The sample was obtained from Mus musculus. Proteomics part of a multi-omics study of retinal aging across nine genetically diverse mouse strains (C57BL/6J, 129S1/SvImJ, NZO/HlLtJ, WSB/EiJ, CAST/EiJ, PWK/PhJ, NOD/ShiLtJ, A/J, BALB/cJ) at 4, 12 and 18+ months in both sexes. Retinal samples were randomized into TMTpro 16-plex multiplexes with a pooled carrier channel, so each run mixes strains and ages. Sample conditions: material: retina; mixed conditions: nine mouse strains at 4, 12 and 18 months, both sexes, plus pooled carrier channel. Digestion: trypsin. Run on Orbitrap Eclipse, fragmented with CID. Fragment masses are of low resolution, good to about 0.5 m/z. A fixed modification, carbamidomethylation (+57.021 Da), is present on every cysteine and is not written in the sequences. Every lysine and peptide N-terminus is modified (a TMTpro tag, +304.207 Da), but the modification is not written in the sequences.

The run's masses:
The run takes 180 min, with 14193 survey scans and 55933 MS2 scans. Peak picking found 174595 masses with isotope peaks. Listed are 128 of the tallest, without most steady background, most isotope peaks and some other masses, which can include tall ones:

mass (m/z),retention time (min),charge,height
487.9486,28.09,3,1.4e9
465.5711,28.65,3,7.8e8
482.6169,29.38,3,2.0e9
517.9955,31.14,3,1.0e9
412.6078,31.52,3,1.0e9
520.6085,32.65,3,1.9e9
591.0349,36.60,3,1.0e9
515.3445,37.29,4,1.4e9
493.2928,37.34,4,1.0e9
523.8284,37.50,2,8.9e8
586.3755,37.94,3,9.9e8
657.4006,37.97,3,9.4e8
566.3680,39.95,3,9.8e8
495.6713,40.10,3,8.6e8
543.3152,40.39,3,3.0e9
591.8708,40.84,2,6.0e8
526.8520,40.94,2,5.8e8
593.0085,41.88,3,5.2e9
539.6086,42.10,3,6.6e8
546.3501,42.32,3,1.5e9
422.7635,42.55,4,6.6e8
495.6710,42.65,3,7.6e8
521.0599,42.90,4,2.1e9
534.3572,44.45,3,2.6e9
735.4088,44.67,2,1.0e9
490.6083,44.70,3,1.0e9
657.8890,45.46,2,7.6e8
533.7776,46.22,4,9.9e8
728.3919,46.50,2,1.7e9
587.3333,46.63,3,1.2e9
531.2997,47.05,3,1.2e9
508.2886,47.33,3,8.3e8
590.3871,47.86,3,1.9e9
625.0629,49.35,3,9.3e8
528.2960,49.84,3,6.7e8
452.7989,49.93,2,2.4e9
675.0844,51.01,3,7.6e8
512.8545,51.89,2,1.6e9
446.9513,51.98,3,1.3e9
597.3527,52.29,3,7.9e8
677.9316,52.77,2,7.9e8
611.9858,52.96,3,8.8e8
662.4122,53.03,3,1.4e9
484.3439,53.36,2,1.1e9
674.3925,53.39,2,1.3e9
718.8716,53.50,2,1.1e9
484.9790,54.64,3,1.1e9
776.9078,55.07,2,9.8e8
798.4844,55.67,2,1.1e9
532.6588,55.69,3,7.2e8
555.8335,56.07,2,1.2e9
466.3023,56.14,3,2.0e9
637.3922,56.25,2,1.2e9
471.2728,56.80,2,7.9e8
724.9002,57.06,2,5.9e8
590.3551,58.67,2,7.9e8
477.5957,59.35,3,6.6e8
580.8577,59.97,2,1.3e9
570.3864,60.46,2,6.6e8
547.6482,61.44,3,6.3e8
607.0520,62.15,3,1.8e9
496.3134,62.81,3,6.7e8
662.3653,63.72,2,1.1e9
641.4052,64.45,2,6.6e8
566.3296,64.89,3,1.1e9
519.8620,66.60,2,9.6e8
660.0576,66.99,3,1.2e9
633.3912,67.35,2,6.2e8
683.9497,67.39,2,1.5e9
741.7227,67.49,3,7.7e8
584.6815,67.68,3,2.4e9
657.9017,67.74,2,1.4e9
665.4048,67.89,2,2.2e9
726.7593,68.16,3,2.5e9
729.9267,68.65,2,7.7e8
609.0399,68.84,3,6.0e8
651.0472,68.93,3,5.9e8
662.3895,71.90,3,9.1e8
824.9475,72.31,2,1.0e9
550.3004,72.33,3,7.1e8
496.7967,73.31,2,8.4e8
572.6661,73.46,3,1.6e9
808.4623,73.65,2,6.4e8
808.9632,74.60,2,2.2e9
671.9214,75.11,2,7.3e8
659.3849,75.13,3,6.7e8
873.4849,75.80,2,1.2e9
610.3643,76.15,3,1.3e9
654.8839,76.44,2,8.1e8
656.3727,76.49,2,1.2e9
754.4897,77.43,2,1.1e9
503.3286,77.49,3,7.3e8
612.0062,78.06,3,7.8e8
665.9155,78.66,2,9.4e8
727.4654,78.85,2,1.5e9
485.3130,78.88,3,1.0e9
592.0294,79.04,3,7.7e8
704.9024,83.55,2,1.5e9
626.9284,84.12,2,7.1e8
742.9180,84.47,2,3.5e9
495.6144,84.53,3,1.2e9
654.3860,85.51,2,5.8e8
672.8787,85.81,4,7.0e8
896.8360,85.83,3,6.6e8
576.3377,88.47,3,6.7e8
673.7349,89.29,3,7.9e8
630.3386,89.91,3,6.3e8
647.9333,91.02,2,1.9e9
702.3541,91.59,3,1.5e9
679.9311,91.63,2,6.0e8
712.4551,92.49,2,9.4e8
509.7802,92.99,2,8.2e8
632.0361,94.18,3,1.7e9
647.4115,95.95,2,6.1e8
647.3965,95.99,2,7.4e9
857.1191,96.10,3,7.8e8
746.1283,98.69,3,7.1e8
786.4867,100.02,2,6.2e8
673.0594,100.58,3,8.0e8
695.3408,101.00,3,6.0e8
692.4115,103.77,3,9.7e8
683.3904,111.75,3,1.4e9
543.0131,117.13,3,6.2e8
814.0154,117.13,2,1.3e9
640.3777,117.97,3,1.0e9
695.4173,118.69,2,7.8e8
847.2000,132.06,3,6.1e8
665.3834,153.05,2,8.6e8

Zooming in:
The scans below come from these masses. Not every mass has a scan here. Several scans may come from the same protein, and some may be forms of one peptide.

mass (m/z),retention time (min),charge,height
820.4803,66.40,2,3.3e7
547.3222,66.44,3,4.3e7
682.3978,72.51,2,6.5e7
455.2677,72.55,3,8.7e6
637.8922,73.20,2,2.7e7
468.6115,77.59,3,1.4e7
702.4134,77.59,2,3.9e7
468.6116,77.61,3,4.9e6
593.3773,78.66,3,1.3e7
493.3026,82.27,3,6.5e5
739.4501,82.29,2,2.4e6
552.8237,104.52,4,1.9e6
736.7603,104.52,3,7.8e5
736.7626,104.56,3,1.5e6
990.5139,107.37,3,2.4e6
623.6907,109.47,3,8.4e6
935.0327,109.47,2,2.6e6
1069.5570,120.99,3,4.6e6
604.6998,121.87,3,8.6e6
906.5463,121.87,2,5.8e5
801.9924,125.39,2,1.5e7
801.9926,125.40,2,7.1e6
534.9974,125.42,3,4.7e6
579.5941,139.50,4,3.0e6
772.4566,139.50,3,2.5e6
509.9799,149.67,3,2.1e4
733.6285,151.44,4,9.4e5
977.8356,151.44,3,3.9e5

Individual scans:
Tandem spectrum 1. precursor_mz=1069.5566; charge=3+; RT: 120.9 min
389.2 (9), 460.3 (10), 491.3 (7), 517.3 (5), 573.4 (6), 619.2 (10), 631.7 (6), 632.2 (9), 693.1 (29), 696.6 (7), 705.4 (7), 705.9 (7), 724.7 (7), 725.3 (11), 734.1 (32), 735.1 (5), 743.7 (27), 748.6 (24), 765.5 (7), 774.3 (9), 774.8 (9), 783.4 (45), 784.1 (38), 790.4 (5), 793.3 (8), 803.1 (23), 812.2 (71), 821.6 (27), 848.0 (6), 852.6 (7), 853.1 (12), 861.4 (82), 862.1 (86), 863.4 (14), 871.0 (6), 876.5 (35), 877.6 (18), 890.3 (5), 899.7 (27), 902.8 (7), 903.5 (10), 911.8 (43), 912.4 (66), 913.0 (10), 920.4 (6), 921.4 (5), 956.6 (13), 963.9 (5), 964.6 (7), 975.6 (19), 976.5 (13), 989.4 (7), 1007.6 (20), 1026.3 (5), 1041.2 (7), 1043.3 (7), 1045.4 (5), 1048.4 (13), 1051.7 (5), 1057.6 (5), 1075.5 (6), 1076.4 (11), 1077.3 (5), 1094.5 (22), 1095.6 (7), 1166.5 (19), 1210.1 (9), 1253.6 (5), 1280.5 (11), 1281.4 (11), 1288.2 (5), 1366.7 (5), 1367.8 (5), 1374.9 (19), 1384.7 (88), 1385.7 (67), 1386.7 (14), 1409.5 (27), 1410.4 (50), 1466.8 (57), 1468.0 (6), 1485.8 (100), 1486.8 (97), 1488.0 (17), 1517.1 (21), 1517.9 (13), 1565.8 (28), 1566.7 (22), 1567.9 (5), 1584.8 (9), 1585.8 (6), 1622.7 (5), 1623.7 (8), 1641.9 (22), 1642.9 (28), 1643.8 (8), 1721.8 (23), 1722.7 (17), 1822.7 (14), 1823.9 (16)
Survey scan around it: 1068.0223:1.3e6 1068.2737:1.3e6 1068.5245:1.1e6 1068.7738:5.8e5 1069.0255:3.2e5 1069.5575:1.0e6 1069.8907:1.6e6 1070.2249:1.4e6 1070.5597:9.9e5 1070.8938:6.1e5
Rank 1: SVGAEDGSSWEGVGVTPNVVVSSELALTR
Match probability: 99%
Explained peaks:
mz,ion
389.2,y3
460.3,y4
491.3,b2
573.4,y5
693.1,y13 2+
734.1,b12 2+
743.7,y14 2+
748.6,b5
783.4,b13 2+
784.1,y15-H2O 2+
803.1,b14-H2O 2+
812.2,b14 2+
821.6,y16 2+
852.6,b15-H2O 2+
861.4,b15 2+
863.4,b6
871.0,y17 2+
876.5,y8
877.6,y8 13C
899.7,y18 2+
912.4,b16 2+
920.4,b7
963.9,y19 2+
975.6,y9
976.5,y9 13C
989.4,b8-H2O
1007.6,b8
1094.5,b9
1095.6,b9 13C
1166.5,b21 2+
1280.5,b10
1366.7,y13-H2O
1384.7,y13
1385.7,y13 13C
1409.5,b11 or b26 2+
1485.8,y14
1486.8,y14 13C
1517.1,b28 2+
1565.8,b13
1566.7,b13 13C
1584.8,y15
1585.8,y15 13C
1622.7,b14
1641.9,y16
1642.9,y16 13C
1721.8,b15
1722.7,b15 13C

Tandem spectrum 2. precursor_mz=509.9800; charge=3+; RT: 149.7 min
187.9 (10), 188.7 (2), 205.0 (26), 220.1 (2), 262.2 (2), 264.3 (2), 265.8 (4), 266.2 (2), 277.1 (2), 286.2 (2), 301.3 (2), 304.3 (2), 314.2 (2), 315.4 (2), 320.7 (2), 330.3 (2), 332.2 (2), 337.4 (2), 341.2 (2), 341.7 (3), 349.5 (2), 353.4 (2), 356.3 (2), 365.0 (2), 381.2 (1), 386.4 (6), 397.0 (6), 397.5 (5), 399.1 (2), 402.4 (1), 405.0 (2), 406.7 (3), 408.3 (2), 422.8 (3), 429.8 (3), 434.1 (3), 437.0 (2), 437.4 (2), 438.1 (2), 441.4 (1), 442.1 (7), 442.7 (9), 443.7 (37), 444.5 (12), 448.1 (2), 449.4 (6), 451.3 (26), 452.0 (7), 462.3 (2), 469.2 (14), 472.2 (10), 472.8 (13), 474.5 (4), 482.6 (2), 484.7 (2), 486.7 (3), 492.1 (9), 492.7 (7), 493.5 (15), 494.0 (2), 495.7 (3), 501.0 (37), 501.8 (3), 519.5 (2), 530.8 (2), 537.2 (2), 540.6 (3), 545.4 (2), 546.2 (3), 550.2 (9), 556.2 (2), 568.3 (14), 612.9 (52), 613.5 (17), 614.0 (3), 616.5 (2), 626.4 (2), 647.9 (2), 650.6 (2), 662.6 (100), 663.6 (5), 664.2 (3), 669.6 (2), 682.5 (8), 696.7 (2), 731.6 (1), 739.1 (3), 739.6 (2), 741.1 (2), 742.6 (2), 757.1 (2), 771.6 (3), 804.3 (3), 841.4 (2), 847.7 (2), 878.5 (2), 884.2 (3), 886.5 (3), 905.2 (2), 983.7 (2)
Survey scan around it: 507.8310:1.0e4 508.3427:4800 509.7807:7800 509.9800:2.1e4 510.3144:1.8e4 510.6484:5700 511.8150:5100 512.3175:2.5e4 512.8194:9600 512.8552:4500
Rank 1: AIGPQLVQLVW
Match probability: 75%
Explained peaks:
mz,ion
205.0,y1
304.3,y2
442.7,b6 2+
492.1,b7 2+ or y8 2+
545.4,y4
546.2,b3
612.9,b9 2+
662.6,b10 2+
771.6,b5
983.7,b7

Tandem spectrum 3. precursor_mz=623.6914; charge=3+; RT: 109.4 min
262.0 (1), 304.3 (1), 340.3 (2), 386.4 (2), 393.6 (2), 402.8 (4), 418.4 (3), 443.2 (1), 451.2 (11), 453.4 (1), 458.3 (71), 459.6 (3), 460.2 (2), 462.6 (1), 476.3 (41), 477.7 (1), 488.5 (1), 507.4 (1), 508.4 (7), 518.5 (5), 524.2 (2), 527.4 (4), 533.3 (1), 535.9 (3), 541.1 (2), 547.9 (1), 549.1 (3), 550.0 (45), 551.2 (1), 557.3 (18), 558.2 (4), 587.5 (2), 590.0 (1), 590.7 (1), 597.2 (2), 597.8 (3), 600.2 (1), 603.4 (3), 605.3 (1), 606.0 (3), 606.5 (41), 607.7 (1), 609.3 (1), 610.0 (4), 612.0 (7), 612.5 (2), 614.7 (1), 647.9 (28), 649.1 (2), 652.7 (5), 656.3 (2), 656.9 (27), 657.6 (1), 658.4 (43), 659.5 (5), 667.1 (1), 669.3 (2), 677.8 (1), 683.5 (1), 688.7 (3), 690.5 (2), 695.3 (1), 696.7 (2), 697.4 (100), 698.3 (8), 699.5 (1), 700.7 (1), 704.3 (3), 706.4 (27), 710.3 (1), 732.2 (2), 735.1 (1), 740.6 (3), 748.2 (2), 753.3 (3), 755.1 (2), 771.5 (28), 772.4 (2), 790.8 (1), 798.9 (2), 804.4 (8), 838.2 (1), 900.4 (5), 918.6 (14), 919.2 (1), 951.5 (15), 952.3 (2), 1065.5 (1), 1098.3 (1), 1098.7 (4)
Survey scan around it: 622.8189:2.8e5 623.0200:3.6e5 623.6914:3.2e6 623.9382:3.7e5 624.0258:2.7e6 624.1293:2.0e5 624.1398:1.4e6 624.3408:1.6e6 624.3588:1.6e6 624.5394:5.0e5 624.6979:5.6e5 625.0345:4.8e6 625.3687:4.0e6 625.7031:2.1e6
Rank 1: IGQSNFFLTVPVSR
Match probability: 99%
Explained peaks:
mz,ion
418.4,b1
451.2,y8-NH3 2+ or y8-H2O 2+
458.3,y4
476.3,b6 2+
550.0,b7 2+
557.3,y5
558.2,y5 13C
603.4,b3
606.5,b8 2+
647.9,b9-H2O 2+
656.9,b9 2+
658.4,y6
659.5,y6 13C
690.5,b4
697.4,b10-H2O 2+
706.4,b10 2+
771.5,y7
772.4,y7 13C
804.4,b5
918.6,y8
951.5,b6
1098.7,b7

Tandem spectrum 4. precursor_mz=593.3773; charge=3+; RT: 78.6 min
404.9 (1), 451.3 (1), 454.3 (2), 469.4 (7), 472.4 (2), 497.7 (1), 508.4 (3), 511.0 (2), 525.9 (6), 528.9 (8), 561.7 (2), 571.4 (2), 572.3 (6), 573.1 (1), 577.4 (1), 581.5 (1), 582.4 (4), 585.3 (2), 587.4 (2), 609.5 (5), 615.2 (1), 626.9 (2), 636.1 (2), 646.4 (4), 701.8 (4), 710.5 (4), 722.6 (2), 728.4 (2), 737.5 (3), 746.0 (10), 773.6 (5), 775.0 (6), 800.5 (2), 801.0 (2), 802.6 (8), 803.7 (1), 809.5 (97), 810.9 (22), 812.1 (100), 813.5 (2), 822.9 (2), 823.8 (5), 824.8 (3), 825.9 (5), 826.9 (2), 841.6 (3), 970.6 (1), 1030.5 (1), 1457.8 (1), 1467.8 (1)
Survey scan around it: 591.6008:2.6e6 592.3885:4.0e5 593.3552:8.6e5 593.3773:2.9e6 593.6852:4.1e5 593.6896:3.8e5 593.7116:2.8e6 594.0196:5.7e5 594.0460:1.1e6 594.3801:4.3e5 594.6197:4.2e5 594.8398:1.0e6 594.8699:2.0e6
Rank 1: AKEILQQALR
Match probability: 90%
Explained peaks:
mz,ion
525.9,b4 2+
582.4,b5 2+
646.4,b6 2+
710.5,b7 2+
728.4,y6
746.0,b8 2+
802.6,b9 2+
841.6,y7
970.6,y8

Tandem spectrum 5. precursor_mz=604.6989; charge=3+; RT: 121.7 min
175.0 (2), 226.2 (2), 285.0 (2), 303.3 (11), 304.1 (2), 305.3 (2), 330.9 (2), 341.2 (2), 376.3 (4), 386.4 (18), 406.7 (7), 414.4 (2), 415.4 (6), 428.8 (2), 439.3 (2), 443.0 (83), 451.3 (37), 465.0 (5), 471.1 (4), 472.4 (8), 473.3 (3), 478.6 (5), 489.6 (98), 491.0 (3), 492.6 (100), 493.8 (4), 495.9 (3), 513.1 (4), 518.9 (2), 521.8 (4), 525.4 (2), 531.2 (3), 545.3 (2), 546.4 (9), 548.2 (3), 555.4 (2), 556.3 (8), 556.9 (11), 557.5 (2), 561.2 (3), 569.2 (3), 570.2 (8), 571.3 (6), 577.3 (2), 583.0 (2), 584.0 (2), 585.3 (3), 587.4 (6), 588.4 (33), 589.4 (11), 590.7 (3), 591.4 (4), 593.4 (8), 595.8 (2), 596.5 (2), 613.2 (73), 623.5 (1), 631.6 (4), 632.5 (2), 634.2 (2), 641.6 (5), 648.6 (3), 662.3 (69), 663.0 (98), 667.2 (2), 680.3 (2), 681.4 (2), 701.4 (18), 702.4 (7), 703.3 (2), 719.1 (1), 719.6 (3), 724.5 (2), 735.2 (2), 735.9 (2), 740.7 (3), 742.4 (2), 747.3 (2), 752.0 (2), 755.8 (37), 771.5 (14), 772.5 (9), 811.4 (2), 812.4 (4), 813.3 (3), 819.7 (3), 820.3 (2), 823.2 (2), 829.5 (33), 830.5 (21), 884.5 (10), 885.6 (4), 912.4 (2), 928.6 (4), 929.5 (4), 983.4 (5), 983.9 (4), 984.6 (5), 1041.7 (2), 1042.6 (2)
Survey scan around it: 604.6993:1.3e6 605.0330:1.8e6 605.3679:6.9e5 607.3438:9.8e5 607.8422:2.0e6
Rank 1: AIGPQLVQLVWQR
Match probability: 99%
Explained peaks:
mz,ion
175.0,y1
303.3,y2
376.3,b1
386.4,b5 2+
415.4,y6 2+
443.0,b6 2+
465.0,y7 2+
472.4,b2-NH3 or y3-NH3
492.6,b7 2+
546.4,b3
585.3,y9 2+
588.4,y4
589.4,y4 13C
613.2,b9 2+
662.3,y11 2+ or b10 2+
701.4,y5
702.4,y5 13C
755.8,b11 2+
771.5,b5
772.5,b5 13C
829.5,y6
830.5,y6 13C
884.5,b6
885.6,b6 13C
928.6,y7
1041.7,y8

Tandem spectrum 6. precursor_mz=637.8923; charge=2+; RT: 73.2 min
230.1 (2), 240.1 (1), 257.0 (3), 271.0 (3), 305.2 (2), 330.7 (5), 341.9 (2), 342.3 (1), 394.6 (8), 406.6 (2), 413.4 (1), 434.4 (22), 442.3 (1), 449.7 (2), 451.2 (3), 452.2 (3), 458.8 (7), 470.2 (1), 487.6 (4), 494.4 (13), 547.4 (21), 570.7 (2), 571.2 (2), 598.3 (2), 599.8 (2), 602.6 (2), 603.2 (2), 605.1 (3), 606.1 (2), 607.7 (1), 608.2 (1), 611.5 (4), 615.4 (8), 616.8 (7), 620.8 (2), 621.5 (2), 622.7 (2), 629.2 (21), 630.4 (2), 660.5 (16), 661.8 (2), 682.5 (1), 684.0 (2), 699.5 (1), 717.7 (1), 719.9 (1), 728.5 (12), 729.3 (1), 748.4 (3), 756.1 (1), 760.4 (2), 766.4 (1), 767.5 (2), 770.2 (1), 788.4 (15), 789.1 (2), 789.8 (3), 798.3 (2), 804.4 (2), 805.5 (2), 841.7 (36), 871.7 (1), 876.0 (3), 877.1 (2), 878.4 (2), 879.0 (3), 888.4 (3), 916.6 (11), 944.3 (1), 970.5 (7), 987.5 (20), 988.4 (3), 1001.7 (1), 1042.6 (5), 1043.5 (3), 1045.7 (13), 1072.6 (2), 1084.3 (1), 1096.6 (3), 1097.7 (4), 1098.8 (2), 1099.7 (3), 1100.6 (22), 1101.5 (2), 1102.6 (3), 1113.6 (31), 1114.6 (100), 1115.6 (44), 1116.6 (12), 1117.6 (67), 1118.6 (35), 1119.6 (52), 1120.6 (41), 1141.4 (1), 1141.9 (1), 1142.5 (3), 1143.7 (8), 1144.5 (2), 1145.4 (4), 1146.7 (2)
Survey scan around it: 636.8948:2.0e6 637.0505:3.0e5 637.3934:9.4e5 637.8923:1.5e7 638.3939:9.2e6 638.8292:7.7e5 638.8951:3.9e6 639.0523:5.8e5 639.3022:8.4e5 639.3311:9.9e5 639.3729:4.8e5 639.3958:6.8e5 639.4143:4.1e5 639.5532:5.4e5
Rank 1: EILQQALR
Match probability: 99%
Explained peaks:
mz,ion
434.4,b1
547.4,b2
615.4,y5
629.2,prec-H2O 2+
660.5,b3
728.5,y6
729.3,y6 13C
788.4,b4
841.7,y7
916.6,b5
970.5,b6-NH3
987.5,b6
988.4,b6 13C
1100.6,b7
1101.5,b7 13C

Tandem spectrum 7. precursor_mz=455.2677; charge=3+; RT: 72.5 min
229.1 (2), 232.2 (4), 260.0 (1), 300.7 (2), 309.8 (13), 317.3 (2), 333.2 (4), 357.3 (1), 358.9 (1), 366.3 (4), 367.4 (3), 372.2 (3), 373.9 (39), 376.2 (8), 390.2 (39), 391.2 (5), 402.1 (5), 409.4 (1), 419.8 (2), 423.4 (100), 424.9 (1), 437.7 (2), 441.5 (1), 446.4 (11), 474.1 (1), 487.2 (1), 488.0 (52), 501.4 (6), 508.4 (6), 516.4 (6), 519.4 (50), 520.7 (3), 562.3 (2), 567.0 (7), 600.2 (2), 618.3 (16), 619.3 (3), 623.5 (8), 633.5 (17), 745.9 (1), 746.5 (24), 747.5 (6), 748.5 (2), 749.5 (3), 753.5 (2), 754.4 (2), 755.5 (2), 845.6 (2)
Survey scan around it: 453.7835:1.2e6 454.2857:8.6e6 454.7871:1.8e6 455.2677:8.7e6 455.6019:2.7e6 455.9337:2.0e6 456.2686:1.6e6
Rank 1: SLGALVEGTGR
Match probability: 99%
Explained peaks:
mz,ion
232.2,y2
309.8,y6 2+
333.2,y3
366.3,y7 2+
372.2,y4-H2O
373.9,b5 2+
390.2,y4
391.2,y4 13C
423.4,b6 2+
488.0,b7 2+
516.4,b8 2+
519.4,y5
567.0,b9 2+
618.3,y6
619.3,y6 13C
633.5,b4
746.5,b5
747.5,b5 13C
845.6,b6

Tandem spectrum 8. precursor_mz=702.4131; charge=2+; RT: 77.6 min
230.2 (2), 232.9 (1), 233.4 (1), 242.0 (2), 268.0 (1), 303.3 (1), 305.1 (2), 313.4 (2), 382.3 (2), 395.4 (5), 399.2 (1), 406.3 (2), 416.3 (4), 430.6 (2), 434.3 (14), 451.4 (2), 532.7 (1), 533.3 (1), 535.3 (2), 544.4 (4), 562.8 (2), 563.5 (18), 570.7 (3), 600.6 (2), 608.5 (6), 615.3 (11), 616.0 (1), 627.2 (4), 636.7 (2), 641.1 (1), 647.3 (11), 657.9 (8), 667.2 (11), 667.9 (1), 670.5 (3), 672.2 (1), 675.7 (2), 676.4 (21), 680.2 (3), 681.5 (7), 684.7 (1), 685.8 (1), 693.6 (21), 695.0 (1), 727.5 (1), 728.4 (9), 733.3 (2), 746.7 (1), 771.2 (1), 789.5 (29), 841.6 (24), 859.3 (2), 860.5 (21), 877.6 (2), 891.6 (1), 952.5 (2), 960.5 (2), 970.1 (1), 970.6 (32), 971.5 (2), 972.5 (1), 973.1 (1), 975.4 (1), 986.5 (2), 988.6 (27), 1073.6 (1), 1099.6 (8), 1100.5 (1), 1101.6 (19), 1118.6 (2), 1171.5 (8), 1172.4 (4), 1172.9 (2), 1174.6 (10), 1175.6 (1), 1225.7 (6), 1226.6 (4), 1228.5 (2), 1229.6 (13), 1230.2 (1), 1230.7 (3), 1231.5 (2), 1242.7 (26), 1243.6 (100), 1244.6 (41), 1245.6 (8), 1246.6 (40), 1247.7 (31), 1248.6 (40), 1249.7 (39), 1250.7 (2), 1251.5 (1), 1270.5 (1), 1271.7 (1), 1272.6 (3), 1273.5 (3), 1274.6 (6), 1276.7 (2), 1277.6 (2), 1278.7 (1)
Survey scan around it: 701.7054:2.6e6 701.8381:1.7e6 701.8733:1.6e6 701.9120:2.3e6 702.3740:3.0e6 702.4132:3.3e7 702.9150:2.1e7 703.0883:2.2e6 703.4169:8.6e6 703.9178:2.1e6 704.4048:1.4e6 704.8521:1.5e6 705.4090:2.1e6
Rank 1: EELLAQIQR
Match probability: 99%
Explained peaks:
mz,ion
416.3,y3
434.3,b1
544.4,y4
563.5,b2
615.3,y5
676.4,b3
693.6,prec-H2O 2+
728.4,y6
789.5,b4
841.6,y7
860.5,b5
970.6,y8
988.6,b6
1101.6,b7
1229.6,b8

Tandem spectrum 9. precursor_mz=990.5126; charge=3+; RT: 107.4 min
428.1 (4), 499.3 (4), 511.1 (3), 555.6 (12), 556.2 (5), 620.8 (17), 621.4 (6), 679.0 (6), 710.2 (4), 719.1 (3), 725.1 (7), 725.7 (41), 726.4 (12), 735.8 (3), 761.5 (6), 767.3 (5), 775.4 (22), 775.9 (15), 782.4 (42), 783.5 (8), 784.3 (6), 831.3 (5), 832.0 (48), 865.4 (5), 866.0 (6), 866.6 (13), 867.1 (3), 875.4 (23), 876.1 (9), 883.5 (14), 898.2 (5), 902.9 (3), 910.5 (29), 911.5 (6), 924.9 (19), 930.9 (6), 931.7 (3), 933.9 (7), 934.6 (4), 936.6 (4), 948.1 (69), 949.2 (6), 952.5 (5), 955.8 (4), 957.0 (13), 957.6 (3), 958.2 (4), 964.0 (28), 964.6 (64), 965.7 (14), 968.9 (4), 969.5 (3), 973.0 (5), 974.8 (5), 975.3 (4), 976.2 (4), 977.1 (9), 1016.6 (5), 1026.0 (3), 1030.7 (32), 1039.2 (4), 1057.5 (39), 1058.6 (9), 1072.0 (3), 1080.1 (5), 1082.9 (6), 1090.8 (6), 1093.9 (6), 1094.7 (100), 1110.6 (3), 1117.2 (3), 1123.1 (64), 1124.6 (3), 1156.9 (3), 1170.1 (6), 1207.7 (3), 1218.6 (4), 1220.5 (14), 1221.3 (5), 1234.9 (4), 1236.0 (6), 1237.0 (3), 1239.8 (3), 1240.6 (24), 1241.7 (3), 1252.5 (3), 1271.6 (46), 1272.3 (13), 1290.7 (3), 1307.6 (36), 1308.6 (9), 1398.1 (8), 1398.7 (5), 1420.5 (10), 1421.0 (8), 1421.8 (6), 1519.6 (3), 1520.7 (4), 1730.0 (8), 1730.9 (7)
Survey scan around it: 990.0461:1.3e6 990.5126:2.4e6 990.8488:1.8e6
Rank 1: HNPGGPSSAMPLVLSYFQGPEAGPVR
Match probability: 99%
Explained peaks:
mz,ion
499.3,y5
555.6,b9 2+
620.8,b10 2+
725.7,b12 2+
767.3,b5
775.4,b13 2+
782.4,y8
783.5,y8 13C
832.0,b14 2+
865.4,y16 2+
866.6,b15-H2O 2+
875.4,b15 2+
910.5,y9
911.5,y9 13C
930.9,y17 2+
948.1,b16-H2O 2+
957.0,b16 2+
1030.7,b17 2+
1057.5,y10
1058.6,y10 13C
1094.7,b18 2+
1123.1,b19 2+
1207.7,y24 2+
1220.5,y11
1221.3,y11 13C
1240.6,b10
1241.7,b10 13C
1271.6,b22 2+
1307.6,y12
1308.6,y12 13C
1730.0,y16
1730.9,y16 13C

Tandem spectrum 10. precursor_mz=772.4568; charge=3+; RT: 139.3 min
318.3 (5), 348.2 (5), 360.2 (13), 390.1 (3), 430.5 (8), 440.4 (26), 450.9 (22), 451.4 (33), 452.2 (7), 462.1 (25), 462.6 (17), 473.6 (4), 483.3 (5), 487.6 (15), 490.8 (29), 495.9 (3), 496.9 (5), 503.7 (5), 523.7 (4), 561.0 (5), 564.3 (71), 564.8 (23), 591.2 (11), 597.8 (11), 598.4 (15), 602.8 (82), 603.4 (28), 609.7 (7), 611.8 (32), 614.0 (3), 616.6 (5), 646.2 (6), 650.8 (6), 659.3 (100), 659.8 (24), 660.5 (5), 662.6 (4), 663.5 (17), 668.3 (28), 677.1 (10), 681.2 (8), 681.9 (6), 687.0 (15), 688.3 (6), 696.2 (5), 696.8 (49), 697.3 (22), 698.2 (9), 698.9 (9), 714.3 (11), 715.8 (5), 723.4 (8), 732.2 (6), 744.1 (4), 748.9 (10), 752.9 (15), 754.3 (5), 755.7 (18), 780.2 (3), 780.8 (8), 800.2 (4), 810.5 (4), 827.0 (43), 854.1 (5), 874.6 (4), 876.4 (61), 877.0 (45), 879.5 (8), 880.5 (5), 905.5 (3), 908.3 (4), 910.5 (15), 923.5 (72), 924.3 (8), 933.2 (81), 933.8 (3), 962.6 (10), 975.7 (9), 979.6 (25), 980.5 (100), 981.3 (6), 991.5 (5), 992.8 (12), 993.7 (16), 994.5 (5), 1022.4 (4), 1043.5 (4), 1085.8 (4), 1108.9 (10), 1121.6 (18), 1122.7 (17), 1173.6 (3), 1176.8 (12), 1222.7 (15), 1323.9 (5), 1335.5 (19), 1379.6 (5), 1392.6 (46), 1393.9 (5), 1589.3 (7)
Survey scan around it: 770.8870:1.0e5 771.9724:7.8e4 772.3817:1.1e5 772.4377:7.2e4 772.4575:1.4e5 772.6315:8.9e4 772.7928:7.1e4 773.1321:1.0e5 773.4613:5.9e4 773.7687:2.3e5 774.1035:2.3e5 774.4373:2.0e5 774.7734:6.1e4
Rank 1: FADAAVLETLGPYVLK
Match probability: 99%
Explained peaks:
mz,ion
451.4,y1
462.1,y5 2+
490.8,y6 2+
564.3,y2
597.8,y8 2+
602.8,b9-H2O 2+
611.8,b9 2+
659.3,b10-H2O 2+
663.5,y3
668.3,b10 2+
681.2,a4
696.8,b11 2+
780.2,b5
827.0,b13 2+
876.4,b14 2+
879.5,b6
880.5,b6 13C
905.5,y5-H2O
923.5,y5
924.3,y5 13C
933.2,b15 2+
962.6,y6-H2O
980.5,y6
981.3,y6 13C
1121.6,b8
1222.7,b9
1335.5,b10
1392.6,b11

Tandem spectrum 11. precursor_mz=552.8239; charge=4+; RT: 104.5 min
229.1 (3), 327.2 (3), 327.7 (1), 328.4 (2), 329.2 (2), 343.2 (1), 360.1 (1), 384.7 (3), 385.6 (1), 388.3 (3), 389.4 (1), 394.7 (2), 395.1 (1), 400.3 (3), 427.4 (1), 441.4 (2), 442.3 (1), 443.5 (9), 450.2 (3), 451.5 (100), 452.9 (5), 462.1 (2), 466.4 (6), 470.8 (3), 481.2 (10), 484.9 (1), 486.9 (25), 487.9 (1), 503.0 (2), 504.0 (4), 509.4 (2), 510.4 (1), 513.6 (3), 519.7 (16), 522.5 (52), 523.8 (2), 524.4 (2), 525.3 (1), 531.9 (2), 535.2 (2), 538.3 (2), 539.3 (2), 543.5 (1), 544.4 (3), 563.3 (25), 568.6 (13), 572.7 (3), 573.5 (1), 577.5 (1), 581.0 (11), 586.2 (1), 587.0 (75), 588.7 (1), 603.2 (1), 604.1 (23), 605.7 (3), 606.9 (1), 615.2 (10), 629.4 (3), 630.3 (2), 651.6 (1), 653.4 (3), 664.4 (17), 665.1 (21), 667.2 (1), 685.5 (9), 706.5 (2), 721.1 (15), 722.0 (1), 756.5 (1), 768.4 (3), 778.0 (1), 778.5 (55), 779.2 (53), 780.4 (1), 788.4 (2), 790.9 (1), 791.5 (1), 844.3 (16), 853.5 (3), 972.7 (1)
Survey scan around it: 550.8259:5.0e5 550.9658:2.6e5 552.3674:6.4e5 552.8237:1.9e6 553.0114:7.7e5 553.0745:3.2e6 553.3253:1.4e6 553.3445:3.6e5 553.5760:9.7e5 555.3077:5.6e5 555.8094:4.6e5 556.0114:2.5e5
Rank 1: THLFQPSLVLDMAK
Match probability: 99%
Explained peaks:
mz,ion
451.5,y1
466.4,b5 2+
522.5,y2
615.2,b8 2+
653.4,y3
664.4,b9 2+
721.1,b10 2+
778.5,b11 2+
844.3,b12 2+

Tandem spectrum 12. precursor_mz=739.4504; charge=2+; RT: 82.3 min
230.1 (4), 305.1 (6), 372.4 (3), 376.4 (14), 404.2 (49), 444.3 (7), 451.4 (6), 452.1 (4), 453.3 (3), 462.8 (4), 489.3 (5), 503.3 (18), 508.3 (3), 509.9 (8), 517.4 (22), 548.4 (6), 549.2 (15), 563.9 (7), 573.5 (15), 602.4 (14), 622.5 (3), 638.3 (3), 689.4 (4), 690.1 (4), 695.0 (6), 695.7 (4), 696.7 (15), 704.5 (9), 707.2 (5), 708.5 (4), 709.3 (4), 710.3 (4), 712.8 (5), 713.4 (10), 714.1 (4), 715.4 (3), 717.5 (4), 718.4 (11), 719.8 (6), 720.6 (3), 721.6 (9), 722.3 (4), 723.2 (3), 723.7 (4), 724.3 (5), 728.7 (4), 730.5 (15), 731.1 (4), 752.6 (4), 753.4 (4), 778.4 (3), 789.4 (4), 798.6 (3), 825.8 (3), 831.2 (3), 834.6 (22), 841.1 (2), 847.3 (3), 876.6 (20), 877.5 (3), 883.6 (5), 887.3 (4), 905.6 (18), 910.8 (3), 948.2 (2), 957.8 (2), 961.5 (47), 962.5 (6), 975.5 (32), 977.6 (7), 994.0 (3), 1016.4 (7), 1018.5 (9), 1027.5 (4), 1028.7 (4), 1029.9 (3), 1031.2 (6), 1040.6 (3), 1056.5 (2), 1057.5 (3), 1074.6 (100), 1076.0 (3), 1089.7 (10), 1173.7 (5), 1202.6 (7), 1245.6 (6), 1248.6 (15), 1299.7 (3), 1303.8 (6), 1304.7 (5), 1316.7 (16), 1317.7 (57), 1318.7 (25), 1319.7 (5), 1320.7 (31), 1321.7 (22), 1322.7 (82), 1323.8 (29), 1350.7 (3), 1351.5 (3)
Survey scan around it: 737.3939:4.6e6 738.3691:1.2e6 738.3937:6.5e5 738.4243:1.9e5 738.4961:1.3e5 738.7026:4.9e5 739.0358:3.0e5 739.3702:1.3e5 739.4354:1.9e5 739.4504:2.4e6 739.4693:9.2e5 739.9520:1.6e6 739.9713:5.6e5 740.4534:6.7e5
Relative to scan 1, the neutral mass is about 1728.76 Da lighter. The peaks in common include scan 1's y5, y8 and y9.
Rank 1: VVVSSELALTR
Match probability: 99%
Explained peaks:
mz,ion
376.4,a1
404.2,b1
503.3,b2
573.5,y5
602.4,b3
689.4,b4
730.5,prec-H2O 2+
789.4,y7
876.6,y8
905.6,b6
975.5,y9
1018.5,b7
1074.6,y10
1089.7,b8
1303.8,b10
1304.7,b10 13C

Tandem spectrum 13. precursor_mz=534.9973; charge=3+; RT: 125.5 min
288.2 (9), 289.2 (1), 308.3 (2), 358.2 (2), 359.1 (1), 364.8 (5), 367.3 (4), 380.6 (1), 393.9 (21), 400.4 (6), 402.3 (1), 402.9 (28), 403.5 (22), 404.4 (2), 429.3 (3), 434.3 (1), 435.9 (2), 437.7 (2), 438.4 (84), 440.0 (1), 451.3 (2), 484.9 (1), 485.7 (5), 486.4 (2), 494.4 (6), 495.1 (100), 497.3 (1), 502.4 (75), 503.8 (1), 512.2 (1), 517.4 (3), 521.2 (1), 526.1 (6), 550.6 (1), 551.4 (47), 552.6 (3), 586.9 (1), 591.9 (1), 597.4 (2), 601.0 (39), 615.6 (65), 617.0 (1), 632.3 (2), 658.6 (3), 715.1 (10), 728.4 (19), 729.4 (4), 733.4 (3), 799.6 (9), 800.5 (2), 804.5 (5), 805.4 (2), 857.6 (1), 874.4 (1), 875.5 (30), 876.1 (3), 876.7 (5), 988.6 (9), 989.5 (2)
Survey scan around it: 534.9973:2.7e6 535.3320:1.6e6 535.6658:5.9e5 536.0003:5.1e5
Rank 1: LVDTAALIVDLR
Match probability: 99%
Explained peaks:
mz,ion
288.2,y2
364.8,y6 2+
400.4,y7 2+
402.9,b5 2+
403.5,y3
404.4,y3 13C
429.3,b6-H2O 2+
438.4,b6 2+
495.1,b7 2+
502.4,y4
517.4,b2
551.4,b8 2+
601.0,b9 2+
615.6,y5
658.6,b10 2+
715.1,b11 2+
728.4,y6
729.4,y6 13C
733.4,b4
799.6,y7
800.5,y7 13C
804.5,b5
805.4,b5 13C
875.5,b6
988.6,b7
989.5,b7 13C

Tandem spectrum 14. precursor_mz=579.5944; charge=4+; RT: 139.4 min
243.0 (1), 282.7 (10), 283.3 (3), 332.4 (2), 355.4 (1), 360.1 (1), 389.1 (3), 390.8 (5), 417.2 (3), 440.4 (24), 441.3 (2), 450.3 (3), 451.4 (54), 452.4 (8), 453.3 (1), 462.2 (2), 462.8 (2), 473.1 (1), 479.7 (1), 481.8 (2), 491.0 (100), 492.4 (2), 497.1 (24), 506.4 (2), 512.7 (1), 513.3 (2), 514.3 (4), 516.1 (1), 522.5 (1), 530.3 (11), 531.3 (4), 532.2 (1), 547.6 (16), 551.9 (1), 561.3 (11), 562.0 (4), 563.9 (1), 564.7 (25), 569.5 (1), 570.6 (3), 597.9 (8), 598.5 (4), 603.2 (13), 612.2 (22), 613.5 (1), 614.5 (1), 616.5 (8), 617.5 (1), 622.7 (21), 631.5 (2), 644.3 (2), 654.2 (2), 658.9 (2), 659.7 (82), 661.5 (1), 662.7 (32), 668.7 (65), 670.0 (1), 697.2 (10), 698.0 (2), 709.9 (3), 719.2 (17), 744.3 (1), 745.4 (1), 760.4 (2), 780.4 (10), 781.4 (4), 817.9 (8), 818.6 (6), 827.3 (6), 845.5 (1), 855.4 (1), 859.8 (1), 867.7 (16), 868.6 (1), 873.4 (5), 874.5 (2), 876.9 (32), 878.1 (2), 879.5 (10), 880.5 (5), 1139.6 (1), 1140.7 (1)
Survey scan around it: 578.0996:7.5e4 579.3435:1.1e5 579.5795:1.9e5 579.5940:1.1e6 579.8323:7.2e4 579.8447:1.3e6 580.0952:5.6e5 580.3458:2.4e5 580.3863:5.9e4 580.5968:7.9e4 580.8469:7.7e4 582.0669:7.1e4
Same neutral mass as scan 10, in a different charge state and at about the same time. Recurring here: that scan's b9 2+, b10 2+, b11 2+, b14 2+, y1, y2, y6 2+ and y8 2+.
Rank 1: FADAAVLETLGPYVLK
Match probability: 99%
Explained peaks:
mz,ion
282.7,y2 2+
440.4,b6 2+
451.4,y1
491.0,y6 2+
497.1,b7 2+
547.6,y7 2+
561.3,b8 2+
564.7,y2
597.9,y8 2+
612.2,b9 2+
659.7,b10-H2O 2+
662.7,y9 2+
668.7,b10 2+
697.2,b11 2+
709.9,y10-H2O 2+
719.2,y10 2+
780.4,b5
781.4,b5 13C
867.7,b14-H2O 2+
876.9,b14 2+
879.5,b6
880.5,b6 13C

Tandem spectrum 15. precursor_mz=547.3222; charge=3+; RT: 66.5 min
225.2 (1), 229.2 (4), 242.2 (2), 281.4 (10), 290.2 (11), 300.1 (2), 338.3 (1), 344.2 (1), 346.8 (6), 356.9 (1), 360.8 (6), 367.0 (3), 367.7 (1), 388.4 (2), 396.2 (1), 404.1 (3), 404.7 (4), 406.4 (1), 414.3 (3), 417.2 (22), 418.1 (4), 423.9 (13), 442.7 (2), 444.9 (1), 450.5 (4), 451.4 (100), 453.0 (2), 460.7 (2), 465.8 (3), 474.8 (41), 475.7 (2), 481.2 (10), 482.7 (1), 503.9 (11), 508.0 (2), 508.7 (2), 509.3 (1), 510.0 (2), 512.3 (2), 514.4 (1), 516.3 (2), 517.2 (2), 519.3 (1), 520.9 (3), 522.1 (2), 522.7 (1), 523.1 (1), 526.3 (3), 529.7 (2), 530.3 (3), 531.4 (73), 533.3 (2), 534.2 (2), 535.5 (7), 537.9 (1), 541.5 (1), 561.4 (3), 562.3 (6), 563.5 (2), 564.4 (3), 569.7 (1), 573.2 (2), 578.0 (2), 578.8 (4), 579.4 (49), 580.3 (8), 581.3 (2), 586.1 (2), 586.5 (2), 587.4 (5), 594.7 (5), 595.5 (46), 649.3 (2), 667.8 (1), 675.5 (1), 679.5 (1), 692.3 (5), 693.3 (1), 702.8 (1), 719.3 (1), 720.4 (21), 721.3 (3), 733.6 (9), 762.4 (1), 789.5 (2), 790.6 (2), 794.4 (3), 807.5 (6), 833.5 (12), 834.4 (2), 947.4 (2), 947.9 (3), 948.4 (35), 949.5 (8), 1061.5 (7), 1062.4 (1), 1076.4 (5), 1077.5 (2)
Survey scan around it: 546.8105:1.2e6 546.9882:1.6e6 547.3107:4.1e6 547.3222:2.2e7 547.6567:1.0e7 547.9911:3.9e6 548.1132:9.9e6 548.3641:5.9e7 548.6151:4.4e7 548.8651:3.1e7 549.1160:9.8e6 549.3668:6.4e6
Rank 1: TEGGALDLQK
Match probability: 99%
Explained peaks:
mz,ion
290.2,y2 2+
360.8,b5 2+
417.2,b6 2+
451.4,y1
474.8,b7 2+
517.2,b2-H2O
531.4,b8 2+
535.5,b2
561.4,y2-H2O
564.4,a3
579.4,y2
580.3,y2 13C
595.5,b9 2+
720.4,b5
721.3,b5 13C
807.5,y4
833.5,b6
834.4,b6 13C
948.4,b7
949.5,b7 13C
1061.5,b8
1062.4,b8 13C

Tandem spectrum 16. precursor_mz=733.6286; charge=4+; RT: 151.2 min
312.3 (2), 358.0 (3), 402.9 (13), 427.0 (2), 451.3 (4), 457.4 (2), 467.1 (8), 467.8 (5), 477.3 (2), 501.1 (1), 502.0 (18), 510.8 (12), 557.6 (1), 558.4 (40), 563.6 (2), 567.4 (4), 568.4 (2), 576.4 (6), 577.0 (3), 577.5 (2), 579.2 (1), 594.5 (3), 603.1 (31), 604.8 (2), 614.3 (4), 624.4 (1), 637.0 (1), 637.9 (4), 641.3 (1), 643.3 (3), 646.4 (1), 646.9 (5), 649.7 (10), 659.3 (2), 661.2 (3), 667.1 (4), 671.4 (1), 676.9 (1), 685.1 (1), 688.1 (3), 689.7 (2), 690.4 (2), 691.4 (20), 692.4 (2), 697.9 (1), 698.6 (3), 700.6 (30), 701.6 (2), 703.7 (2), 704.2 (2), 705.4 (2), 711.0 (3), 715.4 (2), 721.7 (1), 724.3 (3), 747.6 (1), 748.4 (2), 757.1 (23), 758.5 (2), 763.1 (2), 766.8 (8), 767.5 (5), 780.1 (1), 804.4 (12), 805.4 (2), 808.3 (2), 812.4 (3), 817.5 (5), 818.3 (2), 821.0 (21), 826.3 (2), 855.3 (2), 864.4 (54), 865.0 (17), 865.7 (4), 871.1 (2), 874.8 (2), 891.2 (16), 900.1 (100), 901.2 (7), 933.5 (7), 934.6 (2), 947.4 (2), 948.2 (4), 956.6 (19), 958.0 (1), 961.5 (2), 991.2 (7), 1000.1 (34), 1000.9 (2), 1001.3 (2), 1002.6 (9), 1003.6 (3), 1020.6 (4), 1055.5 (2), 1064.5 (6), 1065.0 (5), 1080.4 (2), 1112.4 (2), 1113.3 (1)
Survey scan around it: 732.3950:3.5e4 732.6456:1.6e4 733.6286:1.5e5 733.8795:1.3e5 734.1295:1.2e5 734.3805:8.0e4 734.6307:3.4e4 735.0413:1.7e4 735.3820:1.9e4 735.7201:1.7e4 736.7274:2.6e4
Rank 1: TAVDLESLASQLTADLQEVSEDHR
Match probability: 99%
Explained peaks:
mz,ion
402.9,b5 2+
477.3,b2
510.8,b7 2+
558.4,b3-H2O
576.4,b3
603.1,b9 2+
643.3,y5
649.7,y11 2+
691.4,b4
692.4,b4 13C
700.6,y12 2+
724.3,y6-H2O
757.1,y13 2+
766.8,b12 2+
804.4,b5
805.4,b5 13C
817.5,b13 2+
821.0,y14 2+
864.4,y15 2+
891.2,y16-H2O 2+ or y16-NH3 2+
900.1,y16 2+
933.5,b6
934.6,b6 13C
956.6,y17 2+
1000.1,y18 2+
1002.6,b7-H2O
1003.6,b7-H2O 13C
1020.6,b7
1064.5,y19 2+

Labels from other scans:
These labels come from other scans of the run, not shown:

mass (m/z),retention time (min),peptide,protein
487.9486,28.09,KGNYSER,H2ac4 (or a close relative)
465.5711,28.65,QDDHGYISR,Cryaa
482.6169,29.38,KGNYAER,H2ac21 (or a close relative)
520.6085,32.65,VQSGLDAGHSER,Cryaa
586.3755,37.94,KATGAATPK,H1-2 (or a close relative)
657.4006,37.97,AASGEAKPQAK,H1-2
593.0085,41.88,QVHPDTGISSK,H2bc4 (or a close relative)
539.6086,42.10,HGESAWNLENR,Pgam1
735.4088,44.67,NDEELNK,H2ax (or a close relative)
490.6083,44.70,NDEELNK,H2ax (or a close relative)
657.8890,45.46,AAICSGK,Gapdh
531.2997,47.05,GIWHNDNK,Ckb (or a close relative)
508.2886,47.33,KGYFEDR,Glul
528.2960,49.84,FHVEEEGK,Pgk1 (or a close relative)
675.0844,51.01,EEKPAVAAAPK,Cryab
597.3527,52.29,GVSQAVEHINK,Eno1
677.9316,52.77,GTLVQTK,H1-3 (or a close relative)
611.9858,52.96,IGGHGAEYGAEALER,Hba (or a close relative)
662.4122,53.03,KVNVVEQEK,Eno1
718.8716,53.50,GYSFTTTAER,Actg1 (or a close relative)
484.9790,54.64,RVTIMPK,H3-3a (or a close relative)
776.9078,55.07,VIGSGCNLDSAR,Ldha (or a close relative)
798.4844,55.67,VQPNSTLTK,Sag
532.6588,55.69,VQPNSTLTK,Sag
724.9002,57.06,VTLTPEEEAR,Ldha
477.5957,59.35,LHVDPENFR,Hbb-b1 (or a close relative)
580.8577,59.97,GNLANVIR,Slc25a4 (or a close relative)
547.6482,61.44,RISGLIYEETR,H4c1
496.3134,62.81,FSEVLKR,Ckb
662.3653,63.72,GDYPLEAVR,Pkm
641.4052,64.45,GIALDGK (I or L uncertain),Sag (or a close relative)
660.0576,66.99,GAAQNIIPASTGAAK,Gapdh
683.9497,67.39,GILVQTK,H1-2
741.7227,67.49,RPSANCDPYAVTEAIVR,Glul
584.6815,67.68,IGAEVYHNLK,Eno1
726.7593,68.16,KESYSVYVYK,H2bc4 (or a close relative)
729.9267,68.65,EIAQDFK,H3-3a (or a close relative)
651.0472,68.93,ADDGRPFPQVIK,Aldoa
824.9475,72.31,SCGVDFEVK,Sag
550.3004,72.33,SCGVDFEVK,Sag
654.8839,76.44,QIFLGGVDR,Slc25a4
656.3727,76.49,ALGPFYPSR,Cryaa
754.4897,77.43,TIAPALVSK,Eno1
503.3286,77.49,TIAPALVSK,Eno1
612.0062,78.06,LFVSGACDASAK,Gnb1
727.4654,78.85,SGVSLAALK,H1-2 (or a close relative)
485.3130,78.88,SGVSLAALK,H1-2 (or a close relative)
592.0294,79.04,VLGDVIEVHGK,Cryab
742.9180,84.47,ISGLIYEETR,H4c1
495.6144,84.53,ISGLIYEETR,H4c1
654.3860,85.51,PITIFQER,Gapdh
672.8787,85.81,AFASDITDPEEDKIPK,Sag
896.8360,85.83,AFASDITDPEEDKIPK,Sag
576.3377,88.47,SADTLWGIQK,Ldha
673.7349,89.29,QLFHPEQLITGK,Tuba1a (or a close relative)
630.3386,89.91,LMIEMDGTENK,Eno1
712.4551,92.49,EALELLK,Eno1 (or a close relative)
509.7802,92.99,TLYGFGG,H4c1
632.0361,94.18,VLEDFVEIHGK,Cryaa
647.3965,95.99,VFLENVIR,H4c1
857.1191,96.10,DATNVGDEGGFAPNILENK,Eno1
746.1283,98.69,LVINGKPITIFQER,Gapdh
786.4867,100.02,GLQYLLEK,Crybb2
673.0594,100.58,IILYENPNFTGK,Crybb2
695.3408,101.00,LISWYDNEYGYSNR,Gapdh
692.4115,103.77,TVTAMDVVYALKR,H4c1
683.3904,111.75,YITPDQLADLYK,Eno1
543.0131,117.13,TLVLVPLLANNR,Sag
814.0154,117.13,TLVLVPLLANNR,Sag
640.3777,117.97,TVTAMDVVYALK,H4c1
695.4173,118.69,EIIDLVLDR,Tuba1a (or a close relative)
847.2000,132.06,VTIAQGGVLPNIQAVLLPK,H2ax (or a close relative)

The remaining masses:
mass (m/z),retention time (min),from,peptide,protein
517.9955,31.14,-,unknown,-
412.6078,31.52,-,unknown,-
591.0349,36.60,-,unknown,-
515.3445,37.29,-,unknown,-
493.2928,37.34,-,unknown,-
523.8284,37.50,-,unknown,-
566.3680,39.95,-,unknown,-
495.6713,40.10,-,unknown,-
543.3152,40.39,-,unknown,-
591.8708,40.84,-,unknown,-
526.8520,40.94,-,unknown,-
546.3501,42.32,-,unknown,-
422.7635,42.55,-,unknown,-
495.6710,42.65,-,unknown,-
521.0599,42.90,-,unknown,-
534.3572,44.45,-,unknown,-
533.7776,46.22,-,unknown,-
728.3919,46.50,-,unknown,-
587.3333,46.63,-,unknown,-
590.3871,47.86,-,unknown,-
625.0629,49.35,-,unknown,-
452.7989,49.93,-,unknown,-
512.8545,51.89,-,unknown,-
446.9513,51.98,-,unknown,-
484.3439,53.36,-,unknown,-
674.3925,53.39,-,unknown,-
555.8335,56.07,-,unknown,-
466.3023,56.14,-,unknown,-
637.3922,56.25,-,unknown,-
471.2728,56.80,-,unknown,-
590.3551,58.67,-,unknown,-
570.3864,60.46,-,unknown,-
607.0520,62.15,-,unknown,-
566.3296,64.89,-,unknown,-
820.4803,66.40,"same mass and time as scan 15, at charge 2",TEGGALDLQK,Rbp3
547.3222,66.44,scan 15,TEGGALDLQK,Rbp3
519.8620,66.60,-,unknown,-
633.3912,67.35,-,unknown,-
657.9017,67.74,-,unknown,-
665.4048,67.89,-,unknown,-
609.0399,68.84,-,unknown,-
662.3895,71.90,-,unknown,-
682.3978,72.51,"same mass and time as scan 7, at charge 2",SLGALVEGTGR,Rbp3
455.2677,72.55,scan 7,SLGALVEGTGR,Rbp3
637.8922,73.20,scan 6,EILQQALR,Rbp3
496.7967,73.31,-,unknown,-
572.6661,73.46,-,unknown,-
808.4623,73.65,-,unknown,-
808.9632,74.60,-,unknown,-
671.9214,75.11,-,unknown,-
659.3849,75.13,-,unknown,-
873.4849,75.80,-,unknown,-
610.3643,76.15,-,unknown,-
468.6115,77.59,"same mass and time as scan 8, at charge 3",EELLAQIQR,Rbp3
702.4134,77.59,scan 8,EELLAQIQR,Rbp3
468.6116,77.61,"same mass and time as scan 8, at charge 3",EELLAQIQR,Rbp3
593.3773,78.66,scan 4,AKEILQQALR,Rbp3
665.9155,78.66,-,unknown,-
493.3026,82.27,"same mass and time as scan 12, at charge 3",VVVSSELALTR,Rbp3
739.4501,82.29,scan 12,VVVSSELALTR,Rbp3
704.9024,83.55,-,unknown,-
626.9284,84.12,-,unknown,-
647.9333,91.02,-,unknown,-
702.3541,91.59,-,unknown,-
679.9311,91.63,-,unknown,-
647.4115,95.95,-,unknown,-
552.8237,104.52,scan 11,THLFQPSLVLDMAK,Rbp3
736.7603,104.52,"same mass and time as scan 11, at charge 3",THLFQPSLVLDMAK,Rbp3
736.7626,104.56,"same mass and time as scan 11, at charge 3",THLFQPSLVLDMAK,Rbp3
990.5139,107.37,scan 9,HNPGGPSSAMPLVLSYFQGPEAGPVR,Rbp3
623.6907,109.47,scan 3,IGQSNFFLTVPVSR,Rbp3
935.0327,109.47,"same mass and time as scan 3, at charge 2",IGQSNFFLTVPVSR,Rbp3
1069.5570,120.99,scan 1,SVGAEDGSSWEGVGVTPNVVVSSELALTR,Rbp3
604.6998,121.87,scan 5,AIGPQLVQLVWQR,Rbp3
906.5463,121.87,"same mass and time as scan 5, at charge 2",AIGPQLVQLVWQR,Rbp3
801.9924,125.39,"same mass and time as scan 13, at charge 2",LVDTAALIVDLR,Rbp3
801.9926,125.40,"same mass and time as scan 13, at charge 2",LVDTAALIVDLR,Rbp3
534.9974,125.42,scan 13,LVDTAALIVDLR,Rbp3
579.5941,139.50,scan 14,FADAAVLETLGPYVLK,Rbp3
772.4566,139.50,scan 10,FADAAVLETLGPYVLK,Rbp3
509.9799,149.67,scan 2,AIGPQLVQLVW (uncertain),"Rbp3, if the peptide is right"
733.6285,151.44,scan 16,TAVDLESLASQLTADLQEVSEDHR,Rbp3
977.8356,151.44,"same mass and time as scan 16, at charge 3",TAVDLESLASQLTADLQEVSEDHR,Rbp3
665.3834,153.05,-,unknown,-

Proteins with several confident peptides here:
- Scans 1, 3, 4, 5, 6, 7, 8, 9, 10, 11, 12, 13, 14, 15 and 16: 14 peptides of Retinol-binding protein 3 (Rbp3, P49194). These scans cover residues 20-33, 111-119, 259-268, 271-284, 445-460, 478-503, 633-643, 673-696, 757-781 and 1195-1233 of its 1234 residues. Scan 2 may belong here too.